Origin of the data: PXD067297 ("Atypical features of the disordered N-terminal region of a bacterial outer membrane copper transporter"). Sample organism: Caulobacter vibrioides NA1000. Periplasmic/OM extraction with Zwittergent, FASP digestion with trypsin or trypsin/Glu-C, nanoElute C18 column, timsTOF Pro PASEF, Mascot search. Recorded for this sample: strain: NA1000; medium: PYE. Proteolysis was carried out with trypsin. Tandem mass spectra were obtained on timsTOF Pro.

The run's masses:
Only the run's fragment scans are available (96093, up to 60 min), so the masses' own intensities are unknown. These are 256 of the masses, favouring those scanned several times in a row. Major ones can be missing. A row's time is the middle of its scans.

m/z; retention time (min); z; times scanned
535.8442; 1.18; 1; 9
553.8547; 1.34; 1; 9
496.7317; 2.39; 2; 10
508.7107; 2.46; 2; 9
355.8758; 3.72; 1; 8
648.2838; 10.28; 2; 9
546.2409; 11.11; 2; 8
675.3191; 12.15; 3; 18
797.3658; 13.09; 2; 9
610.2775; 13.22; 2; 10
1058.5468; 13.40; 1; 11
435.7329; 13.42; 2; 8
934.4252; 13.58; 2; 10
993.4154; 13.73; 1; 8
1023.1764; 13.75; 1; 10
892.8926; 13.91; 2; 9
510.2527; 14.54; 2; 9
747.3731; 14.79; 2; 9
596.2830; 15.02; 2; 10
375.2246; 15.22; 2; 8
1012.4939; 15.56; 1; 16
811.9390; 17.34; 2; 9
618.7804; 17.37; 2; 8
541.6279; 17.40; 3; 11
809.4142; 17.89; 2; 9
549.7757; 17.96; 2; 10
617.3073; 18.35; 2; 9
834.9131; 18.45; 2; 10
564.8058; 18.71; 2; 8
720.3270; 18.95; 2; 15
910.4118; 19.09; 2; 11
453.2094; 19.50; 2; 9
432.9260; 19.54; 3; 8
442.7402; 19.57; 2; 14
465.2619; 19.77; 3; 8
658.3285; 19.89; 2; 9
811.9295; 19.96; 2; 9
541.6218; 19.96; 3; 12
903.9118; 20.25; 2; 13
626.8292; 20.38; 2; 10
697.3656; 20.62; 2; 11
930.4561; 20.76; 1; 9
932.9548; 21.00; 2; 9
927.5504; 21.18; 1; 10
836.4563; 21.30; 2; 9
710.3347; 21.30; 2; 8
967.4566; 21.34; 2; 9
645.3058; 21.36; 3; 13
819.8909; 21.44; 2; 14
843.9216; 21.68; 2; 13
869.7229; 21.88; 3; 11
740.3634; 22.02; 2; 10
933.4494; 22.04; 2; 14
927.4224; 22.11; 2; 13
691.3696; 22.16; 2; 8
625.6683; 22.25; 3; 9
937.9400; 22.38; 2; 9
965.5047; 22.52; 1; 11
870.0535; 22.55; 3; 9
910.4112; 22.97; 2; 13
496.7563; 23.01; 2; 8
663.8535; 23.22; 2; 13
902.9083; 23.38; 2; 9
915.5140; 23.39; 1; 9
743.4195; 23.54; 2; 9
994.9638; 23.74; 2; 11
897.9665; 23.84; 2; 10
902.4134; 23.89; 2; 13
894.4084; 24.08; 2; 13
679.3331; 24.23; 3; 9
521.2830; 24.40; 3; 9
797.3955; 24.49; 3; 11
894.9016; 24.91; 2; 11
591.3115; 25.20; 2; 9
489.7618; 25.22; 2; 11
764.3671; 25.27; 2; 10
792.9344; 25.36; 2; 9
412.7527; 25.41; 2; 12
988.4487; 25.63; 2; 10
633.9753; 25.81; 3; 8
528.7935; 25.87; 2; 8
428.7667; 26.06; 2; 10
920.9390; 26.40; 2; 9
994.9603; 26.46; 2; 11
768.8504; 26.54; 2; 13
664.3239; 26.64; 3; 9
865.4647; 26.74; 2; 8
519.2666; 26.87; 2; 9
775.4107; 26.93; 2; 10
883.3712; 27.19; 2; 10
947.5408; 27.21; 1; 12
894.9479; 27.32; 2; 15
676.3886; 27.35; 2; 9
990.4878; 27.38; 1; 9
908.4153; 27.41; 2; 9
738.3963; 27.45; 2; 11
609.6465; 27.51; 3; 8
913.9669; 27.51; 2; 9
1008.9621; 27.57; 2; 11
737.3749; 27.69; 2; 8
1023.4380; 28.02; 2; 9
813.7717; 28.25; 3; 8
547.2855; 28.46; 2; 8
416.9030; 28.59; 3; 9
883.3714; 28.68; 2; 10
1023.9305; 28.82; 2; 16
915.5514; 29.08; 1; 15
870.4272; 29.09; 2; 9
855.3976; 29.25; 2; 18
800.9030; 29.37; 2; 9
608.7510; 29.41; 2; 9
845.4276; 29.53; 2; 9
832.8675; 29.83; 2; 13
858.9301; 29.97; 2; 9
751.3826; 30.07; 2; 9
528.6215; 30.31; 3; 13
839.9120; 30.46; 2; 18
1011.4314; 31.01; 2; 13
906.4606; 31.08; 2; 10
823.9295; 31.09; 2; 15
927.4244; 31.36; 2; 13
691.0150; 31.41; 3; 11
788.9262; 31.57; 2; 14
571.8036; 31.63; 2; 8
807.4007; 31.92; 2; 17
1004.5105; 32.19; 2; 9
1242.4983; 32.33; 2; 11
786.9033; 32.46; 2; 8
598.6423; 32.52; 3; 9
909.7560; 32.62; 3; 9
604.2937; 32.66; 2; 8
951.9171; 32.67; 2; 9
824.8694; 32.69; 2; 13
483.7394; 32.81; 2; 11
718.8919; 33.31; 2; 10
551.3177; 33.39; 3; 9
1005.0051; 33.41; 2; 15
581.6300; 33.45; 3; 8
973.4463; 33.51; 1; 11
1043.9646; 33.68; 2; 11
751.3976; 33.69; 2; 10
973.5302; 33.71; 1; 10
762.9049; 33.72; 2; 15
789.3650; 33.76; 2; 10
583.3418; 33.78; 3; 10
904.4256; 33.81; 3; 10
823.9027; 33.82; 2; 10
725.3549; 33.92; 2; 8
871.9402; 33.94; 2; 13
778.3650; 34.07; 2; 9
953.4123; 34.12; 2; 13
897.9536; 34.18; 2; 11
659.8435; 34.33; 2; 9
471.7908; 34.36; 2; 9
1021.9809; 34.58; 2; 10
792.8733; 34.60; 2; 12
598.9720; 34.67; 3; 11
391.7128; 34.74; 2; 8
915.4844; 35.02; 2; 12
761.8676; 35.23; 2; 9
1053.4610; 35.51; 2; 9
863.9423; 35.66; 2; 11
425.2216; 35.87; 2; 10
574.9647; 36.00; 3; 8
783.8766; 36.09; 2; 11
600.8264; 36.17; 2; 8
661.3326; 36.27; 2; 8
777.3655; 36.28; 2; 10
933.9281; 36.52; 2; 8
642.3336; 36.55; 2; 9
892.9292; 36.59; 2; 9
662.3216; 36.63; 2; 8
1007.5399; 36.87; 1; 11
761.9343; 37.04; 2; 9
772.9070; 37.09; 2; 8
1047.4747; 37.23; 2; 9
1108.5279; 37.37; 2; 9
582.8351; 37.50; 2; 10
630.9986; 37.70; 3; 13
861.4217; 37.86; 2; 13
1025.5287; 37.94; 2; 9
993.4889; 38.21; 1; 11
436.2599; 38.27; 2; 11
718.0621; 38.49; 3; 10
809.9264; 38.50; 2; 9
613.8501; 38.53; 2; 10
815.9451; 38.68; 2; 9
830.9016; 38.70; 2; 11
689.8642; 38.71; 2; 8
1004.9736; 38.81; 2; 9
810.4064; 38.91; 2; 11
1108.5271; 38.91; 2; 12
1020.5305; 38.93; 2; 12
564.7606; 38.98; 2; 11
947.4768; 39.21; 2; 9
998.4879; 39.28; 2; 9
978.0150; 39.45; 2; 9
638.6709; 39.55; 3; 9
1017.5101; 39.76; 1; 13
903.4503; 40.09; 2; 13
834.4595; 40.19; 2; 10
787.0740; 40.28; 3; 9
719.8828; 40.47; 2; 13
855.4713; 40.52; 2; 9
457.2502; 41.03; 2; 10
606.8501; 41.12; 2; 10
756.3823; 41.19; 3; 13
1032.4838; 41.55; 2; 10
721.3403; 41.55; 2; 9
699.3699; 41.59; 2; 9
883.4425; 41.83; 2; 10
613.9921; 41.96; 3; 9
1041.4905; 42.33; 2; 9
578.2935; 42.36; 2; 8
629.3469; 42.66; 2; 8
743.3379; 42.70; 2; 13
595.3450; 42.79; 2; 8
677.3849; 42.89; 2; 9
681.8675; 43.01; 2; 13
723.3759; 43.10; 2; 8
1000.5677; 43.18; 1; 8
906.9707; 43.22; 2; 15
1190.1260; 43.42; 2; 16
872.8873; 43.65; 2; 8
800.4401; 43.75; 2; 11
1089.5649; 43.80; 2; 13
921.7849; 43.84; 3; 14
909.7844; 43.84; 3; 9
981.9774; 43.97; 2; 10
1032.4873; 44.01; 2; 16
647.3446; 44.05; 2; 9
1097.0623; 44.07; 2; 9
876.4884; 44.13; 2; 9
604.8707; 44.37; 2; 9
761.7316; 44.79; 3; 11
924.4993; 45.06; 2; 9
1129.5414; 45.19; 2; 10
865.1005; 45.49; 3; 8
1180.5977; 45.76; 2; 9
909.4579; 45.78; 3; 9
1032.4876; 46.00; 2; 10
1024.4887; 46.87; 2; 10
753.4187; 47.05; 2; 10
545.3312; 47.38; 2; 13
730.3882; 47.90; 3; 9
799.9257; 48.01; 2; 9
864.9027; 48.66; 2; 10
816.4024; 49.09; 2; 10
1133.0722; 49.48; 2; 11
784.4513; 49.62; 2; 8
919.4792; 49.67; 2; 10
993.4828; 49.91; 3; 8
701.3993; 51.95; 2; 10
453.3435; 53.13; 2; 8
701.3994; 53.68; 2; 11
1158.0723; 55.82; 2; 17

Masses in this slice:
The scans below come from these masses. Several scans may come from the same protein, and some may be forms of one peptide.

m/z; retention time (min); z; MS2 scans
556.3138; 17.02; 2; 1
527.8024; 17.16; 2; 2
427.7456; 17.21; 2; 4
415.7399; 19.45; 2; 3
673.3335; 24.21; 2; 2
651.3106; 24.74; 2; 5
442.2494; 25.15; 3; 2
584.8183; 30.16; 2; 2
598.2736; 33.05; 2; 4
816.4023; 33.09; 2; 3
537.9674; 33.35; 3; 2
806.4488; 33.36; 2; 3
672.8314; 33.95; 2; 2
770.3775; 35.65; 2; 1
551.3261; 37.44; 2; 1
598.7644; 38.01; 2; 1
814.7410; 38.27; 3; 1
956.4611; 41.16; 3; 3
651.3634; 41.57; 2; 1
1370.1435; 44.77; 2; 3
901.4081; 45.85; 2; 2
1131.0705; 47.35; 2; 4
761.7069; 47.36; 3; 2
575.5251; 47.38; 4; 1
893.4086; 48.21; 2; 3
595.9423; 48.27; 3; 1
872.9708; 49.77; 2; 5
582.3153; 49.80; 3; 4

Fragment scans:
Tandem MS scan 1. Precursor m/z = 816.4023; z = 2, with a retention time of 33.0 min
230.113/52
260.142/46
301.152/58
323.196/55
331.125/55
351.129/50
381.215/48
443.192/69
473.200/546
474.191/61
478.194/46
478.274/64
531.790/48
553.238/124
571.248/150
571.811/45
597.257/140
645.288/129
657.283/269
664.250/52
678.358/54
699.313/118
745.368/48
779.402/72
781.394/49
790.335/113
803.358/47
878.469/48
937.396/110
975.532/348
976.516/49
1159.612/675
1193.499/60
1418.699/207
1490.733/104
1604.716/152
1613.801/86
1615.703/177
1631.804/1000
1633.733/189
Possible sequences:
1. AAASGDPSPVTAEGVFR (99%)
Ion assignments: 1631.80: precursor; 1159.61: y(11); 473.20: b(6); 975.53: y(9); 657.28: b(8); 1418.70: y(14); 779.40: y(7); 478.27: y(4); 301.15: b(4); 331.13: int ASGD; 678.36: y(6); 230.11: int AAS; 381.22: int PSPV; 745.37: y(15) 2+; 531.79: y(10) 2+; 878.47: y(8)

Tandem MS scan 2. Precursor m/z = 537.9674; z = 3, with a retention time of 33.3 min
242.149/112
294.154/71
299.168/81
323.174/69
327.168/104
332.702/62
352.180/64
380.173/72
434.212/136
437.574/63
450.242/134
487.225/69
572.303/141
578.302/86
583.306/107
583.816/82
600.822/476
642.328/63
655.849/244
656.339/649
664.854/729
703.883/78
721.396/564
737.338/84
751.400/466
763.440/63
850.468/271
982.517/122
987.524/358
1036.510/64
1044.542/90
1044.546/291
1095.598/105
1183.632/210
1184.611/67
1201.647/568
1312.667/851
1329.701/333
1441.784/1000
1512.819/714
Possible sequences:
1. VAIQGVGHVGAYLAEK (99%)
Ion assignments: 1441.78: y(14); 664.85: y(13) 2+; 1512.82: y(15); 656.34: y(13)-NH3 2+; 721.40: y(14) 2+; 600.82: y(12) 2+; 751.40: y(7); 987.52: y(9); 1044.55: y(10); 850.47: y(8); 655.85: y(13)-H2O 2+; 242.15: int IQ

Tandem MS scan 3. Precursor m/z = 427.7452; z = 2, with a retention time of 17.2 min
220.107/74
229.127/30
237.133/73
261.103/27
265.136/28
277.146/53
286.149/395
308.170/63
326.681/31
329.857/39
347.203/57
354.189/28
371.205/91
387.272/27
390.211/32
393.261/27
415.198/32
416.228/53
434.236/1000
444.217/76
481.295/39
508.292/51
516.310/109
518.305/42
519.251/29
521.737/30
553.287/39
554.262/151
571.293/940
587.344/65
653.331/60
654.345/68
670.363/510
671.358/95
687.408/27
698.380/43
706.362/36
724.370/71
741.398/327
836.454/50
Possible sequences:
1. IAVHSTAR (99%)
Ion assignments: 434.24: y(4); 571.29: y(5); 670.36: y(6); 286.15: y(5) 2+; 741.40: y(7); 554.26: y(5)-NH3; 371.21: y(7) 2+; 237.13: int VH; 724.37: y(7)-NH3; 308.17: int AVH; 653.33: y(6)-NH3; 347.20: y(3); 277.15: y(5)-H2O 2+; 416.23: y(4)-H2O; 508.29: b(5); 553.29: y(5)-H2O; 326.68: y(6)-H2O 2+; 229.13: y(2)-NH3

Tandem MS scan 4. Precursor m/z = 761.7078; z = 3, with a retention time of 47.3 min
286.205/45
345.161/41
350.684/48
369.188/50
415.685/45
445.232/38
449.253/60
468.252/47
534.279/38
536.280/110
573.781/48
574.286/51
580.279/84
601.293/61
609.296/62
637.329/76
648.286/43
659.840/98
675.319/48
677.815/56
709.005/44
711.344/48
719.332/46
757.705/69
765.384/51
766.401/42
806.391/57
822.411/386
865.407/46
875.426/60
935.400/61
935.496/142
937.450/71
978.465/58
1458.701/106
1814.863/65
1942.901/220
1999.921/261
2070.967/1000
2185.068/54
Possible sequences:
1. VIAGGANNQLADAMIGQTVFDR and a sodium ion in place of a proton (+21.982 Da), position not fixed by the fragments (40%)
Ion assignments: 2070.97: y(20); 822.41: y(7); 1999.92: y(19); 1942.90: y(18); 935.50: y(8); 536.28: y(4); 1458.70: y(13); 637.33: y(5); 1814.86: y(16); 765.38: y(6); 468.25: y(8) 2+

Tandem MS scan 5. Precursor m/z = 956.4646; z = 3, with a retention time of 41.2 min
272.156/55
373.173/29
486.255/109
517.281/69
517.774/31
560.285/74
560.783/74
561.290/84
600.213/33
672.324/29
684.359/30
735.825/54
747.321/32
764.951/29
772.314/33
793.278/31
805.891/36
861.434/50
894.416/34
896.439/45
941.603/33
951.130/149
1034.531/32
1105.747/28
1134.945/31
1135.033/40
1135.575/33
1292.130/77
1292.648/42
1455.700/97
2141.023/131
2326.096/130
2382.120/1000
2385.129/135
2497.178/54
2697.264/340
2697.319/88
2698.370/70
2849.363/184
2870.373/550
Possible sequences:
1. AVDSLGGQYWTAEDVGVSPSDLESTRK (60%)
Ion assignments: 2382.12: y(22); 2697.26: y(25); 486.26: b(5); 560.78: y(10) 2+ M+1; 560.29: y(10) 2+; 373.17: b(4)

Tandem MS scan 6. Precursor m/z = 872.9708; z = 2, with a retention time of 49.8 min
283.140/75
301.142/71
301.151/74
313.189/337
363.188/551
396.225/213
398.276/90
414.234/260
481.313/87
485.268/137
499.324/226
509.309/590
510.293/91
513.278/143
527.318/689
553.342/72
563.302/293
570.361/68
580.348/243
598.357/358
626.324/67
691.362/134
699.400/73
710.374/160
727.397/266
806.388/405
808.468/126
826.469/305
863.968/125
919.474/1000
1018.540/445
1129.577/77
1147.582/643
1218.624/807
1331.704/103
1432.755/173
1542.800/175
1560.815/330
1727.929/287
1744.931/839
Possible sequences:
1. LAQTLAEVIDQSISEK (99%)
Ion assignments: 919.47: y(8); 1744.93: precursor; 1218.62: y(11); 527.32: b(5); 1147.58: y(10); 509.31: b(5)-H2O; 363.19: y(3); 1018.54: y(9); 806.39: y(7); 598.36: b(6); 313.19: b(3); 1560.82: y(14); 826.47: b(8); 563.30: y(5); 727.40: b(7); 414.23: b(4); 580.35: b(6)-H2O; 499.32: a(5); 396.23: b(4)-H2O; 1542.80: y(14)-H2O; 1432.76: y(13); 710.37: b(7)-NH3; 691.36: y(6); 863.97: precursor-H2O 2+; 1331.70: y(12); 510.29: b(5)-NH3; 1129.58: y(10)-H2O; 283.14: int AQT-H2O; 301.15: int AQT; 699.40: a(7); 570.36: a(6)

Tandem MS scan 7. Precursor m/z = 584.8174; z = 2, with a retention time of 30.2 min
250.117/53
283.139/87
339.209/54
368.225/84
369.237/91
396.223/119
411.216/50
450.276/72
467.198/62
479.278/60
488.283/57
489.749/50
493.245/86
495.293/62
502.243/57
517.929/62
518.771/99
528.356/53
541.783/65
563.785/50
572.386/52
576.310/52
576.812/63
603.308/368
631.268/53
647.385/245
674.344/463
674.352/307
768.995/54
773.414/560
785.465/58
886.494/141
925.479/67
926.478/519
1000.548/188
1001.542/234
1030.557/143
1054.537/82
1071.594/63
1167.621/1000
Possible sequences:
1. PANLVADEIAR (99%)
Ion assignments: 773.41: y(7); 674.34: y(6); 603.31: y(5); 1001.54: y(9) M+1; 1000.55: y(9); 886.49: y(8); 396.22: b(4); 283.14: b(3); 368.23: a(4); 1054.54: y(10)-NH3; 576.81: precursor-NH3 2+ M+1; 495.29: b(5); 488.28: y(4); 576.31: precursor-NH3 2+

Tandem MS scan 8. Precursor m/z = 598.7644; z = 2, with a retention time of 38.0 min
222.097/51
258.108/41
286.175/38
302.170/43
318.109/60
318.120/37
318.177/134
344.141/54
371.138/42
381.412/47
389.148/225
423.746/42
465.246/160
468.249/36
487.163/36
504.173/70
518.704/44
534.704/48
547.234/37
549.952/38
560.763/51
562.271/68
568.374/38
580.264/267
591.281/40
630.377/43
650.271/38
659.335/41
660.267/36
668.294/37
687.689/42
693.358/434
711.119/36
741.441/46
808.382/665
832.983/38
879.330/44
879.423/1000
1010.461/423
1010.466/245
Possible sequences:
1. N[Deamidated]AMADLDFGGGK (95%)
Ion assignments: 879.42: y(9); 808.38: y(8); 693.36: y(7); 1010.46: y(10); 580.26: y(6); 389.15: b(4); 465.25: y(5); 318.18: y(4); 504.17: b(5); 562.27: y(6)-H2O; 318.11: b(3); 371.14: b(4)-H2O

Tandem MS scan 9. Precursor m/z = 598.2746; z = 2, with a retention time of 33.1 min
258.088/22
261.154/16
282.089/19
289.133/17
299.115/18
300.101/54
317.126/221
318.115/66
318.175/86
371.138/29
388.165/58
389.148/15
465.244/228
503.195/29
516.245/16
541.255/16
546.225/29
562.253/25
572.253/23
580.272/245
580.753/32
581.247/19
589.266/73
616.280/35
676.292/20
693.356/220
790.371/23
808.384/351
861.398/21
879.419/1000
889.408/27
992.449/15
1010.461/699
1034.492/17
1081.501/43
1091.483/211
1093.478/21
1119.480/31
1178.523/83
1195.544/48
Relative to scan 8, the neutral mass is about 0.98 Da lighter. Recurring here: scan 8's y(4), y(5), y(6), y(7), y(8), y(9) and y(10). Shifted by that mass: that scan's b(3) to 317.13, b(4) to 388.17, b(5) to 503.20.
Possible sequences:
1. NAMADLDFGGGK (99%)
Ion assignments: 879.42: y(9); 1010.46: y(10); 808.38: y(8); 580.27: y(6); 465.24: y(5); 317.13: b(3); 693.36: y(7); 318.18: y(4); 589.27: precursor-H2O 2+; 388.17: b(4); 300.10: b(3)-NH3; 1195.54: precursor; 1081.50: y(11); 616.28: b(6); 503.20: b(5); 371.14: b(4)-NH3; 562.25: y(6)-H2O; 790.37: y(8)-H2O; 861.40: y(9)-H2O; 299.12: b(3)-H2O; 289.13: a(3); 261.15: y(3); 541.26: y(11) 2+; 389.15: int AMAD; 992.45: y(10)-H2O

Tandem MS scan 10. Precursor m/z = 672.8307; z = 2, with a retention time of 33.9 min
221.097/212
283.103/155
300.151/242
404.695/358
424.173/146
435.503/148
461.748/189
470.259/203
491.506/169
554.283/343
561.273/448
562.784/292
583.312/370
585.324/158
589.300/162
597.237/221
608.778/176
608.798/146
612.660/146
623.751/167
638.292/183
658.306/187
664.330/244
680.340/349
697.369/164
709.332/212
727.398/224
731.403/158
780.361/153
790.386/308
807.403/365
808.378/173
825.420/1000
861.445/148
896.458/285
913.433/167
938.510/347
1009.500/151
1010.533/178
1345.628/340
Possible sequences:
1. VIAGGANNQLADAM (85%)
Ion assignments: 825.42: b(9); 583.31: b(7); 807.40: b(9)-H2O; 680.34: b(8)-NH3; 938.51: b(10); 664.33: precursor-NH3 2+; 221.10: y(2); 697.37: b(8)

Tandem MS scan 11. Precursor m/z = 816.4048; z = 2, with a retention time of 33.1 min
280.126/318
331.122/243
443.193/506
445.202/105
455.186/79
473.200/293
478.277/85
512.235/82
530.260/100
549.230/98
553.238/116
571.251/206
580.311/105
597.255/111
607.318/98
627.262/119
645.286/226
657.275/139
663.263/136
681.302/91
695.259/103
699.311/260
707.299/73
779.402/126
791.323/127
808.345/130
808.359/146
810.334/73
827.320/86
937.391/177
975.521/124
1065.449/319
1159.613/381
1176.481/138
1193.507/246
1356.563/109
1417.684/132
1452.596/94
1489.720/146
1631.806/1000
The same precursor as scan 1 and at about the same time. Shared peaks include that scan's b(6), b(8), y(4), y(7), y(9) and y(11).
Possible sequences:
1. AAASGDPSPVTAEGVFR (90%)
Ion assignments: 1631.81: precursor; 1159.61: y(11); 473.20: b(6); 331.12: int ASGD; 1489.72: y(15); 657.28: b(8); 779.40: y(7); 975.52: y(9); 445.20: a(6); 580.31: y(11) 2+; 607.32: y(5); 478.28: y(4); 455.19: b(6)-H2O

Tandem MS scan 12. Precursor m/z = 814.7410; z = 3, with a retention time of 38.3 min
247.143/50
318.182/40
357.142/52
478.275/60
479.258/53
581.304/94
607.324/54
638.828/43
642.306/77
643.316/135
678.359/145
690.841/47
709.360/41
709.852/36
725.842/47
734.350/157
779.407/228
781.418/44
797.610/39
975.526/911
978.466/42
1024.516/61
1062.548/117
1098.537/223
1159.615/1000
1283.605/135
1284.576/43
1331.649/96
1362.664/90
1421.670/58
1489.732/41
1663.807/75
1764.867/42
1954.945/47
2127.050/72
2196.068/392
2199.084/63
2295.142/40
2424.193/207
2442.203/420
Relative to scan 11, the neutral mass is about 810.41 Da heavier. The peaks in common include that scan's y(4), y(5), y(7), y(9), y(11) and y(15). Shifted by that mass: scan 11's b(6) to 1283.61 (b(14) here).
Possible sequences:
1. FVAGLEGHAAASGDPSPVTAEGVFR (99%)
Ion assignments: 1159.62: y(11); 975.53: y(9); 2442.20: precursor; 2196.07: y(23); 779.41: y(7); 1098.54: y(23) 2+; 734.35: b(16) 2+; 678.36: y(6); 1283.61: b(14); 1062.55: y(10); 1331.65: y(13); 1362.66: b(15)-H2O; 642.31: b(14) 2+; 1663.81: b(18); 1024.52: b(11); 478.28: y(4); 607.32: y(5); 479.26: y(9)-H2O 2+; 357.14: int SGDP; 247.14: b(2); 1954.95: y(20); 690.84: b(15) 2+; 1764.87: b(19); 1489.73: y(15); 2295.14: y(24); 318.18: b(3); 709.85: y(14) 2+

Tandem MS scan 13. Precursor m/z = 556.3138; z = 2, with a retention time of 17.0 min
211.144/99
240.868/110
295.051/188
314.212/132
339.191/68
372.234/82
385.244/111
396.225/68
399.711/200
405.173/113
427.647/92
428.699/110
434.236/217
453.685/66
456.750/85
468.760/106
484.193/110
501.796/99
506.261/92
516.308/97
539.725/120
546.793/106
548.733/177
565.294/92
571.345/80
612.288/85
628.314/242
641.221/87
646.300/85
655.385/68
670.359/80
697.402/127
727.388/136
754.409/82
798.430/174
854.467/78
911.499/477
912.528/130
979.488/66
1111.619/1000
Possible sequences:
1. SIIAVH[Carbamidomethyl]STAR (90%)
Ion assignments: 1111.62: precursor; 911.50: y(8); 628.31: y(5); 434.24: y(4); 399.71: y(7) 2+; 798.43: y(7); 727.39: y(6); 314.21: b(3); 385.24: b(4)

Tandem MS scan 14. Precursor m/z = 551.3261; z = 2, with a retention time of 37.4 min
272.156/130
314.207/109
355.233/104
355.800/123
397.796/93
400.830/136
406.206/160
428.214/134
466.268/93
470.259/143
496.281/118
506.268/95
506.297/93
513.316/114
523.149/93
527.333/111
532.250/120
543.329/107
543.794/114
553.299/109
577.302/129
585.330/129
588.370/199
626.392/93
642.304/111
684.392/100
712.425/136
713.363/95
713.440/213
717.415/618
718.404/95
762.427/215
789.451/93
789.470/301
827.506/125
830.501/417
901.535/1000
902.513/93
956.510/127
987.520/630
Possible sequences:
1. SIALEAVGLTK (99%)
Ion assignments: 901.54: y(9); 717.42: y(7); 830.50: y(8); 588.37: y(6); 272.16: b(3); 585.33: b(6); 496.28: b(5)-H2O; 684.39: b(7)

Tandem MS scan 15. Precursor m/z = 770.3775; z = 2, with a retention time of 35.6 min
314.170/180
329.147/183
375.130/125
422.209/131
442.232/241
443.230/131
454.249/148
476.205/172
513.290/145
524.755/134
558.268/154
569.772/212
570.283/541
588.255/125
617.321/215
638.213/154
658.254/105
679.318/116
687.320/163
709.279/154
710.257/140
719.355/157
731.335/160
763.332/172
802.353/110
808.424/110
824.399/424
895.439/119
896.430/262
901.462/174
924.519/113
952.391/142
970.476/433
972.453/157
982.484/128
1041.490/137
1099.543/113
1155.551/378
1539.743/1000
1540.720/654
Possible sequences:
1. ALEAGGAFDGGW[Trp->Kynurenin]VASK (25%)
Ion assignments: 1539.74: precursor; 570.28: b(7); 970.48: y(9); 1155.55: y(12); 442.23: b(5); 569.77: y(12)-NH3 2+; 314.17: b(3); 1041.49: y(10)

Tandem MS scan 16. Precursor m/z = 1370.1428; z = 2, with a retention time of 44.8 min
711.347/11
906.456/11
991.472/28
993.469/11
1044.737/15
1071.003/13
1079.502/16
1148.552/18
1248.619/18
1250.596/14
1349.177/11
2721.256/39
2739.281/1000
Possible sequences:
1. AVDSLGGQYWTAEDVGVSPSDLESTR (60%)
Ion assignments: 2739.28: precursor; 991.47: y(9)

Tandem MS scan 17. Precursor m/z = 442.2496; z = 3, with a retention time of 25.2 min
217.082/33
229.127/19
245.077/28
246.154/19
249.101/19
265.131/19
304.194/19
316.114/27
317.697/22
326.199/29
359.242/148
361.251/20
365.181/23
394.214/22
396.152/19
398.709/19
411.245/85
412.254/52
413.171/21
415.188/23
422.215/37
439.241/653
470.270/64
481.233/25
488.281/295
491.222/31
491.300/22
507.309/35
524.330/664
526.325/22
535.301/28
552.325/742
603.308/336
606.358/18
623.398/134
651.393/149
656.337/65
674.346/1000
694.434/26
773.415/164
Against scan 7, the neutral mass is about 156.11 Da heavier. Recurring here: that scan's y(4), y(5), y(6) and y(7). Shifted by that mass: that scan's b(3) to 439.24 (b(4) here), b(4) to 552.33 (b(5) here), b(5) to 651.39 (b(6) here).
Possible sequences:
1. RPANLVADEIAR (99%)
Ion assignments: 674.35: y(6); 552.33: b(5); 524.33: a(5); 439.24: b(4); 603.31: y(5); 488.28: y(4); 773.42: y(7); 651.39: b(6); 359.24: y(3); 623.40: a(6); 411.25: a(4); 656.34: y(6)-H2O; 470.27: y(4)-H2O; 422.22: b(4)-NH3; 217.08: int DE-CO; 326.20: b(6) 2+; 245.08: int DE; 535.30: b(5)-NH3; 316.11: int ADE; 246.15: y(2); 229.13: y(2)-NH3

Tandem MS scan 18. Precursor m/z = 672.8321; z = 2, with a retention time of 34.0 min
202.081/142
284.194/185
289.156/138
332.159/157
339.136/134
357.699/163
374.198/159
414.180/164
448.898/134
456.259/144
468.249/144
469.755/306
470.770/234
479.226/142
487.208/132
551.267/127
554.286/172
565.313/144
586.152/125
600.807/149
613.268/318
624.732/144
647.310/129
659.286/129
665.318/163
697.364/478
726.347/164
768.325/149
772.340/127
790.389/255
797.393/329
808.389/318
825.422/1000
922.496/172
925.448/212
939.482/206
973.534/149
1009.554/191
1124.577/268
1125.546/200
Possible sequences:
1. VIAGGANNQLADAM (65%)
Ion assignments: 825.42: b(9); 697.36: b(8); 808.39: b(9)-NH3; 1124.58: b(12); 1009.55: b(11); 284.19: b(3); 565.31: b(7)-H2O

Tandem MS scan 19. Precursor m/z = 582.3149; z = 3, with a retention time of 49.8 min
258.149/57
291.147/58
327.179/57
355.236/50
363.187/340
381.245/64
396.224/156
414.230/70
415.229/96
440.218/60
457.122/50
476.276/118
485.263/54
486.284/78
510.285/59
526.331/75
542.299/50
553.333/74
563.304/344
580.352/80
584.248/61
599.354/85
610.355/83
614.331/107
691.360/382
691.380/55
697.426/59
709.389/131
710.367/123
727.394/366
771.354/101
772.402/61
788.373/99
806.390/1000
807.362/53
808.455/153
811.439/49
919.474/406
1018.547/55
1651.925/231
Same neutral mass as scan 6, in a different charge state and at about the same time. Shared peaks include scan 6's b(4), b(7), y(3), y(5), y(6), y(7), y(8) and y(9).
Possible sequences:
1. LAQTLAEVIDQSISEK (99%)
Ion assignments: 806.39: y(7); 919.47: y(8); 691.36: y(6); 727.39: b(7); 563.30: y(5); 363.19: y(3); 396.22: b(4)-H2O; 808.46: b(8)-H2O; 709.39: b(7)-H2O; 710.37: b(7)-NH3; 476.28: y(4); 788.37: y(7)-H2O; 580.35: b(6)-H2O; 414.23: b(4); 772.40: y(14)-NH3 2+; 510.29: b(5)-NH3; 258.15: y(2)-H2O; 1018.55: y(9)

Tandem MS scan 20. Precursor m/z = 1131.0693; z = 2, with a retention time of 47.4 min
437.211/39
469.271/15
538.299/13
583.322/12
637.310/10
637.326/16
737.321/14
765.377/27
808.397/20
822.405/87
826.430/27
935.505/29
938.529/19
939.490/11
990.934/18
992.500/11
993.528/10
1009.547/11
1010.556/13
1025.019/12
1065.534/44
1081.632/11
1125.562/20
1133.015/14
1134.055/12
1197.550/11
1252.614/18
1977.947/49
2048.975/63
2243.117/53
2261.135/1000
Possible sequences:
1. VIAGGANNQLADAMIGQTVFDR (90%)
Ion assignments: 2261.14: precursor; 822.41: y(7); 2048.98: y(20); 1977.95: y(19); 437.21: y(3); 935.51: y(8); 765.38: y(6); 808.40: b(9)-NH3; 1252.61: y(11); 637.33: y(5); 469.27: b(6); 1010.56: b(11) M+1; 583.32: b(7); 1009.55: b(11); 992.50: b(11)-NH3

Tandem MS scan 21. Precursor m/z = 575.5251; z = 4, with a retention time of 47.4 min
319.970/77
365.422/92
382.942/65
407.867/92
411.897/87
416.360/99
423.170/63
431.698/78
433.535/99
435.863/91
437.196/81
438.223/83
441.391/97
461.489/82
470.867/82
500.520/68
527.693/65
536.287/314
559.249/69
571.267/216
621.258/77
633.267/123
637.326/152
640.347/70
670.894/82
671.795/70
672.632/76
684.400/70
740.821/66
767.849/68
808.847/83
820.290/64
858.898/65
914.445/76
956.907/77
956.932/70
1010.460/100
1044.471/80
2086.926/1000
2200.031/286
Possible sequences:
1. VIAGGANNQLADAMIGQTVFDR and a calcium ion in place of two protons (+37.947 Da), position not fixed by the fragments (40%)
Ion assignments: 2086.93: y(20); 536.29: y(4); 2200.03: y(21); 571.27: precursor-NH3 4+; 637.33: y(5); 858.90: y(15) 2+

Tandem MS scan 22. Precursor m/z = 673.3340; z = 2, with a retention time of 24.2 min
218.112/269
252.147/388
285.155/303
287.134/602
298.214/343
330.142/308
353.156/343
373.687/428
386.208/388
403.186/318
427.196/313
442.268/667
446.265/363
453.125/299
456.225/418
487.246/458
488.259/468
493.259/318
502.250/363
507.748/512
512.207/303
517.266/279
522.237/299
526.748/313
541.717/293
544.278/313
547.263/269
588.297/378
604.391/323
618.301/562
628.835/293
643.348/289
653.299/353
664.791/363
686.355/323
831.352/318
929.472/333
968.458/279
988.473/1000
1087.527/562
Possible sequences:
1. SLGQTPTAATAEGAA (60%)
Ion assignments: 487.25: b(5); 386.21: b(4); 218.11: y(3)

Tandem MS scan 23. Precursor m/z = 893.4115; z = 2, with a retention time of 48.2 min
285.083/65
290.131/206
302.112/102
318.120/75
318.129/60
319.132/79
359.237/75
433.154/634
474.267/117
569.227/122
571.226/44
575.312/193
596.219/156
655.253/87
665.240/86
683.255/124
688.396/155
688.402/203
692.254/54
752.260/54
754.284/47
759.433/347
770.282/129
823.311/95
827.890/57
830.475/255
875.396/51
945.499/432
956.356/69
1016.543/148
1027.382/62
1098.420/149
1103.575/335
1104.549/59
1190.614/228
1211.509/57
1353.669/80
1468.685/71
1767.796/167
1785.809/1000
Possible sequences:
1. MWDYSSADAALTDALR (99%)
Ion assignments: 1785.81: precursor; 433.15: b(3); 945.50: y(9); 759.43: y(7); 1103.58: y(11); 830.48: y(8); 1190.61: y(12); 290.13: a(2); 575.31: y(5); 596.22: b(4); 688.40: y(6); 1098.42: b(10); 1016.54: y(10); 770.28: b(6); 683.26: b(5); 474.27: y(4); 302.11: int WD; 823.31: b(7)-H2O; 655.25: a(5); 665.24: b(5)-H2O; 1353.67: y(13); 359.24: y(3); 1468.69: y(14); 956.36: b(8); 1027.38: b(9); 318.13: b(2); 827.89: y(15) 2+; 1211.51: b(11); 752.26: b(6)-H2O

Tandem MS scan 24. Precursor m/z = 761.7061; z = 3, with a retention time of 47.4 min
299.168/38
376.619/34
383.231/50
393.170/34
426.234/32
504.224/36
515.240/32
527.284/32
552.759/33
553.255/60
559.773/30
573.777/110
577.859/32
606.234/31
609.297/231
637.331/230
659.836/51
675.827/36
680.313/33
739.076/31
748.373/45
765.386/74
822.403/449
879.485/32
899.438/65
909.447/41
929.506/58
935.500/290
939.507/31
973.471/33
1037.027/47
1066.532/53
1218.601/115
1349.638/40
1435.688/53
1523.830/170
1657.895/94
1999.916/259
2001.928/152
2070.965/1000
Possible sequences:
1. VIAGGANNQLADAMIGQTVFDR with a sodium ion in place of a proton (+21.982 Da) (unlocalised) (40%)
Ion assignments: 2070.97: y(20); 822.40: y(7); 935.50: y(8); 1999.92: y(19); 637.33: y(5); 765.39: y(6); 1066.53: y(9); 748.37: y(6)-NH3; 299.17: int IGQ

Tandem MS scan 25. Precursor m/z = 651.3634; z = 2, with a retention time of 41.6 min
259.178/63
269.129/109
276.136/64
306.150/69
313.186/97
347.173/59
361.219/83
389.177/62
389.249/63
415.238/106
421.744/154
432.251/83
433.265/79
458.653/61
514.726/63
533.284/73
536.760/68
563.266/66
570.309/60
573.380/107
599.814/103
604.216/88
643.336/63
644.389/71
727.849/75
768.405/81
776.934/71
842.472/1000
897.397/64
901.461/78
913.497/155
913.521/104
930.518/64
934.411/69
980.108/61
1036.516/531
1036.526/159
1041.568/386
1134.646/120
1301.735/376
Possible sequences:
1. LFGAAPGDITALR (90%)
Ion assignments: 842.47: y(8); 1041.57: y(11); 1301.74: precursor; 421.74: y(8) 2+; 573.38: y(5); 913.52: y(9); 276.14: int FGA; 347.17: int FGAA

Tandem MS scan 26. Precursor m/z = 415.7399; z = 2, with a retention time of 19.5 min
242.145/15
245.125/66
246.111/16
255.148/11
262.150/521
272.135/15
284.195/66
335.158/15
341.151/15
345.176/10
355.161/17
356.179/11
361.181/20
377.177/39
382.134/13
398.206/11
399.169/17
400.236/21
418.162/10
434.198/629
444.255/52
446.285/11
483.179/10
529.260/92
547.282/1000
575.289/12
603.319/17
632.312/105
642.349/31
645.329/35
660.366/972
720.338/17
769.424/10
Possible sequences:
1. AVIIGDSR (99%)
Ion assignments: 547.28: y(5); 660.37: y(6); 434.20: y(4); 262.15: y(2); 245.13: y(2)-NH3; 284.20: b(3); 377.18: y(3)

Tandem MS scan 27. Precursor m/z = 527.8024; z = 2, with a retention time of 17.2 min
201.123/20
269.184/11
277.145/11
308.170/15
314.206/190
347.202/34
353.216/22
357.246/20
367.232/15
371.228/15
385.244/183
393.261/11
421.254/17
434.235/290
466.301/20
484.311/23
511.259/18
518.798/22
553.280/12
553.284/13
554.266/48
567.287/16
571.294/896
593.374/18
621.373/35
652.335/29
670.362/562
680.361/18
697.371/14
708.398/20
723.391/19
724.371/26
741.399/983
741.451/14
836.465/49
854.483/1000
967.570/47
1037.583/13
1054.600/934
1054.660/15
Relative to scan 13, this peptide measures about 57.02 Da lighter. Recurring here: scan 13's b(3), b(4) and y(4). Moved by the same mass: that scan's y(5) to 571.29, y(6) to 670.36, y(7) to 741.40, y(8) to 854.48.
Possible sequences:
1. SIIAVHSTAR (99%)
Ion assignments: 854.48: y(8); 741.40: y(7); 1054.60: precursor; 571.29: y(5); 670.36: y(6); 434.24: y(4); 314.21: b(3); 385.24: b(4); 836.47: y(8)-H2O; 554.27: y(5)-NH3; 967.57: y(9); 621.37: b(6); 347.20: y(3); 724.37: y(7)-NH3; 484.31: b(5); 518.80: precursor-H2O 2+; 466.30: b(5)-H2O; 201.12: b(2); 357.25: a(4); 708.40: b(7); 723.39: y(7)-H2O; 593.37: a(6); 421.25: int IAVH; 308.17: int AVH; 367.23: b(4)-H2O; 553.28: y(5)-H2O; 277.15: y(5)-H2O 2+

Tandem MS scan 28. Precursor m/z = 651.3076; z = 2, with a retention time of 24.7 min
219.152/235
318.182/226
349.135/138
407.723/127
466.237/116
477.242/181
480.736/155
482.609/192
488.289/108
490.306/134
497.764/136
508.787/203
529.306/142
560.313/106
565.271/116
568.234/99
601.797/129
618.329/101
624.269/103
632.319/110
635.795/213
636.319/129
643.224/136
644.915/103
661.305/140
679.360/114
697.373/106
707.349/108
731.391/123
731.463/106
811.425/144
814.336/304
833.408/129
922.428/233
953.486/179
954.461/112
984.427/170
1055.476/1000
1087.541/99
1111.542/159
Against scan 12, the neutral mass is about 1140.60 Da lighter. Shared peaks include scan 12's b(3). Moved by the same mass: scan 12's y(15) to 349.14 (y(4) here), y(20) to 814.34 (y(9) here), y(23) to 1055.48 (y(12) here).
Possible sequences:
1. FVAGLEGHAAASGD (75%)
Ion assignments: 1055.48: y(12); 814.34: y(9); 219.15: a(2); 318.18: b(3); 477.24: b(10) 2+; 953.49: b(10); 984.43: y(11); 1111.54: b(12); 811.43: b(8); 349.14: y(4); 488.29: b(5)

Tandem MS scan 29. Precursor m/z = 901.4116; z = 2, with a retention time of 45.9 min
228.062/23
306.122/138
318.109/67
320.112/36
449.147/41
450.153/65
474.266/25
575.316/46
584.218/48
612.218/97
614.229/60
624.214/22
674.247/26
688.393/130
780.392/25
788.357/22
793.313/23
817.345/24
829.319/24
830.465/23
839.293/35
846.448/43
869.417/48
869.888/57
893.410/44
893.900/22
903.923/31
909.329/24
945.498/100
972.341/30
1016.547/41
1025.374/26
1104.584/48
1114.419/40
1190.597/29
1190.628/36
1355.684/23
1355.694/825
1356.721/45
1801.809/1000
Against scan 23, this peptide measures about 16.00 Da heavier. Recurring here: that scan's y(4), y(5), y(6), y(8), y(9), y(10) and y(12). Shifted by that mass: scan 23's b(3) to 449.15, b(4) to 612.22, b(8) to 972.34, b(10) to 1114.42.
Possible sequences:
1. M[Oxidation]WDYSSADAALTDALR (99%)
Ion assignments: 1801.81: precursor; 306.12: a(2); 688.39: y(6); 945.50: y(9); 612.22: b(4); 584.22: a(4); 575.32: y(5); 1016.55: y(10); 449.15: b(3); 1114.42: b(10); 839.29: b(7)-H2O; 972.34: b(8); 1190.60: y(12); 1025.37: b(9)-H2O; 474.27: y(4); 830.47: y(8); 793.31: b(7)-CH4SO

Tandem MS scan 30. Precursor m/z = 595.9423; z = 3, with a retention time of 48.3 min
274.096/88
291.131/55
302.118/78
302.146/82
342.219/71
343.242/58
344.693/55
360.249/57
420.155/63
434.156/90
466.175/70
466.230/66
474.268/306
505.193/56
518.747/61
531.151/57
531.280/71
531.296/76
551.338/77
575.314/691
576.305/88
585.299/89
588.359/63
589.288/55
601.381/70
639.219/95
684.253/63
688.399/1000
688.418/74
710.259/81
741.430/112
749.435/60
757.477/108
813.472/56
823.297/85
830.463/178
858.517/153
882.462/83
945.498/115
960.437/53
Same neutral mass as scan 23, at another charge and at about the same time. Recurring here: scan 23's y(4), y(5), y(6) and y(9).
Possible sequences:
1. MWDYSSADAALTDALR (90%)
Ion assignments: 688.40: y(6); 575.31: y(5); 474.27: y(4); 945.50: y(9); 741.43: y(7)-H2O

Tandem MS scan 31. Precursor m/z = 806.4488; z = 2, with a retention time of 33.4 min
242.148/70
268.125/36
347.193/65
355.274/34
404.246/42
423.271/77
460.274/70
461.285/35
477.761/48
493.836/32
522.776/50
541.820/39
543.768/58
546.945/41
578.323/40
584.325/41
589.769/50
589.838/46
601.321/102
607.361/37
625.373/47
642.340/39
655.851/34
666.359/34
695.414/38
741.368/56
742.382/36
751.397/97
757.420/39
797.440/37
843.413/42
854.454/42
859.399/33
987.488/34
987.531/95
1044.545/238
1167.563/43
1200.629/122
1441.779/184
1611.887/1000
The same neutral mass as scan 2, at another charge and at about the same time. Shared peaks include scan 2's y(7), y(9), y(10) and y(14).
Possible sequences:
1. VAIQGVGHVGAYLAEK (90%)
Ion assignments: 1611.89: precursor; 1044.55: y(10); 1441.78: y(14); 1200.63: y(12); 751.40: y(7); 987.53: y(9); 460.27: y(4); 347.19: y(3); 522.78: y(10) 2+; 625.37: b(7); 607.36: b(7)-H2O; 797.44: precursor-H2O 2+; 655.85: y(13)-H2O 2+

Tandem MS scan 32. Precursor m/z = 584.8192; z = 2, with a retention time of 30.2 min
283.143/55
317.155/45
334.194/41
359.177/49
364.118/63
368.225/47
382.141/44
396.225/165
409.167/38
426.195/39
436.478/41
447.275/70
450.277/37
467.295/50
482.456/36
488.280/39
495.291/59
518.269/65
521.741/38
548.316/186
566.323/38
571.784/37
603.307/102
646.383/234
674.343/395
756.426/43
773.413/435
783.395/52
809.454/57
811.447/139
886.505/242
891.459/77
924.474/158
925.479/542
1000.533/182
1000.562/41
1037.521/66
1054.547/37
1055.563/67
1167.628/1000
The same precursor as scan 7 and at about the same time. The peaks in common include that scan's b(4), b(5), y(4), y(5), y(6), y(7), y(8) and y(9).
Possible sequences:
1. PANLVADEIAR (99%)
Ion assignments: 773.41: y(7); 674.34: y(6); 886.51: y(8); 548.32: b(6)-H2O; 1000.53: y(9); 396.23: b(4); 603.31: y(5); 495.29: b(5); 283.14: b(3); 467.30: a(5); 368.23: a(4); 488.28: y(4); 566.32: b(6); 1054.55: y(10)-NH3

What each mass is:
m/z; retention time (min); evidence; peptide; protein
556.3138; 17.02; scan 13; SIIAVH[Carbamidomethyl]STAR; Glutamate dehydrogenase/leucine dehydrogenase (A0A0H3CBC2)
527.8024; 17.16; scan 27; SIIAVHSTAR; Glutamate dehydrogenase/leucine dehydrogenase (A0A0H3CBC2)
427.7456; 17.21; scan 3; IAVHSTAR; Glutamate dehydrogenase/leucine dehydrogenase (A0A0H3CBC2)
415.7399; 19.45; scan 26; AVIIGDSR; Glutamate dehydrogenase/leucine dehydrogenase (A0A0H3CBC2)
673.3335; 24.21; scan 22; SLGQTPTAATAEGAA (uncertain); ABC-type multidrug transport system, ATPase component (A0A0H3C936), if the peptide is right
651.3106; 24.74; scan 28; FVAGLEGHAAASGD (uncertain); Glutamate dehydrogenase/leucine dehydrogenase (A0A0H3CBC2), if the peptide is right
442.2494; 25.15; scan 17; RPANLVADEIAR; Glutamate dehydrogenase/leucine dehydrogenase (A0A0H3CBC2)
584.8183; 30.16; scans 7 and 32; PANLVADEIAR; Glutamate dehydrogenase/leucine dehydrogenase (A0A0H3CBC2)
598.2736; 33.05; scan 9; NAMADLDFGGGK; Glutamate dehydrogenase/leucine dehydrogenase (A0A0H3CBC2)
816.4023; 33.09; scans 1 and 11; AAASGDPSPVTAEGVFR; Glutamate dehydrogenase/leucine dehydrogenase (A0A0H3CBC2)
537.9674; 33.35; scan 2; VAIQGVGHVGAYLAEK; Glutamate dehydrogenase/leucine dehydrogenase (A0A0H3CBC2)
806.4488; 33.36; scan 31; VAIQGVGHVGAYLAEK; Glutamate dehydrogenase/leucine dehydrogenase (A0A0H3CBC2)
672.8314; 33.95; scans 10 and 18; VIAGGANNQLADAM; Glutamate dehydrogenase/leucine dehydrogenase (A0A0H3CBC2)
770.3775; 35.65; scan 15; ALEAGGAFDGGW[Trp->Kynurenin]VASK (only a guess); Glutamate dehydrogenase/leucine dehydrogenase (A0A0H3CBC2), if the peptide is right
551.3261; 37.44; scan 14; SIALEAVGLTK; ABC-type multidrug transport system, ATPase component (A0A0H3C936)
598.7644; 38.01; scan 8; N[Deamidated]AMADLDFGGGK; Glutamate dehydrogenase/leucine dehydrogenase (A0A0H3CBC2)
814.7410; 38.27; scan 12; FVAGLEGHAAASGDPSPVTAEGVFR; Glutamate dehydrogenase/leucine dehydrogenase (A0A0H3CBC2)
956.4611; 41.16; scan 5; AVDSLGGQYWTAEDVGVSPSDLESTRK (uncertain); Glutamate dehydrogenase/leucine dehydrogenase (A0A0H3CBC2), if the peptide is right
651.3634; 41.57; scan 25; LFGAAPGDITALR; ABC-type multidrug transport system, ATPase component (A0A0H3C936)
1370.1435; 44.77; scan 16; AVDSLGGQYWTAEDVGVSPSDLESTR (uncertain); Glutamate dehydrogenase/leucine dehydrogenase (A0A0H3CBC2), if the peptide is right
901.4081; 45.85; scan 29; M[Oxidation]WDYSSADAALTDALR; Glutamate dehydrogenase/leucine dehydrogenase (A0A0H3CBC2)
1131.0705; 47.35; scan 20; VIAGGANNQLADAMIGQTVFDR; Glutamate dehydrogenase/leucine dehydrogenase (A0A0H3CBC2)
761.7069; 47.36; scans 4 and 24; VIAGGANNQLADAMIGQTVFDR plus a sodium ion in place of a proton (+21.982 Da), site not determined (only a guess); Glutamate dehydrogenase/leucine dehydrogenase (A0A0H3CBC2), if the peptide is right
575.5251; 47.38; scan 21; VIAGGANNQLADAMIGQTVFDR with a calcium ion in place of two protons (+37.947 Da); the site is not settled (only a guess); Glutamate dehydrogenase/leucine dehydrogenase (A0A0H3CBC2), if the peptide is right
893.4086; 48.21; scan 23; MWDYSSADAALTDALR; Glutamate dehydrogenase/leucine dehydrogenase (A0A0H3CBC2)
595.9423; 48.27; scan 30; MWDYSSADAALTDALR; Glutamate dehydrogenase/leucine dehydrogenase (A0A0H3CBC2)
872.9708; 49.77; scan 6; LAQTLAEVIDQSISEK; Glutamate dehydrogenase/leucine dehydrogenase (A0A0H3CBC2)
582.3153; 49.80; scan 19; LAQTLAEVIDQSISEK; Glutamate dehydrogenase/leucine dehydrogenase (A0A0H3CBC2)

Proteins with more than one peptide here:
- Scans 1, 2, 3, 6, 7, 8, 9, 10, 11, 12, 13, 17, 19, 20, 23, 26, 27, 29, 30, 31 and 32: 13 peptides of Glutamate dehydrogenase/leucine dehydrogenase (CCNA_02164, A0A0H3CBC2). These scans cover residues 27-36, 45-60, 69-88, 132-156, 175-190, 254-275 and 318-345 of its 353 residues. Scans 4, 5, 15, 16, 18, 21, 24 and 28 may belong here too.
- Scans 14 and 25: 2 peptides of ABC-type multidrug transport system, ATPase component (CCNA_01335, A0A0H3C936). These scans cover residues 2-12 and 63-75 of its 305 residues. Scan 22 may belong here too.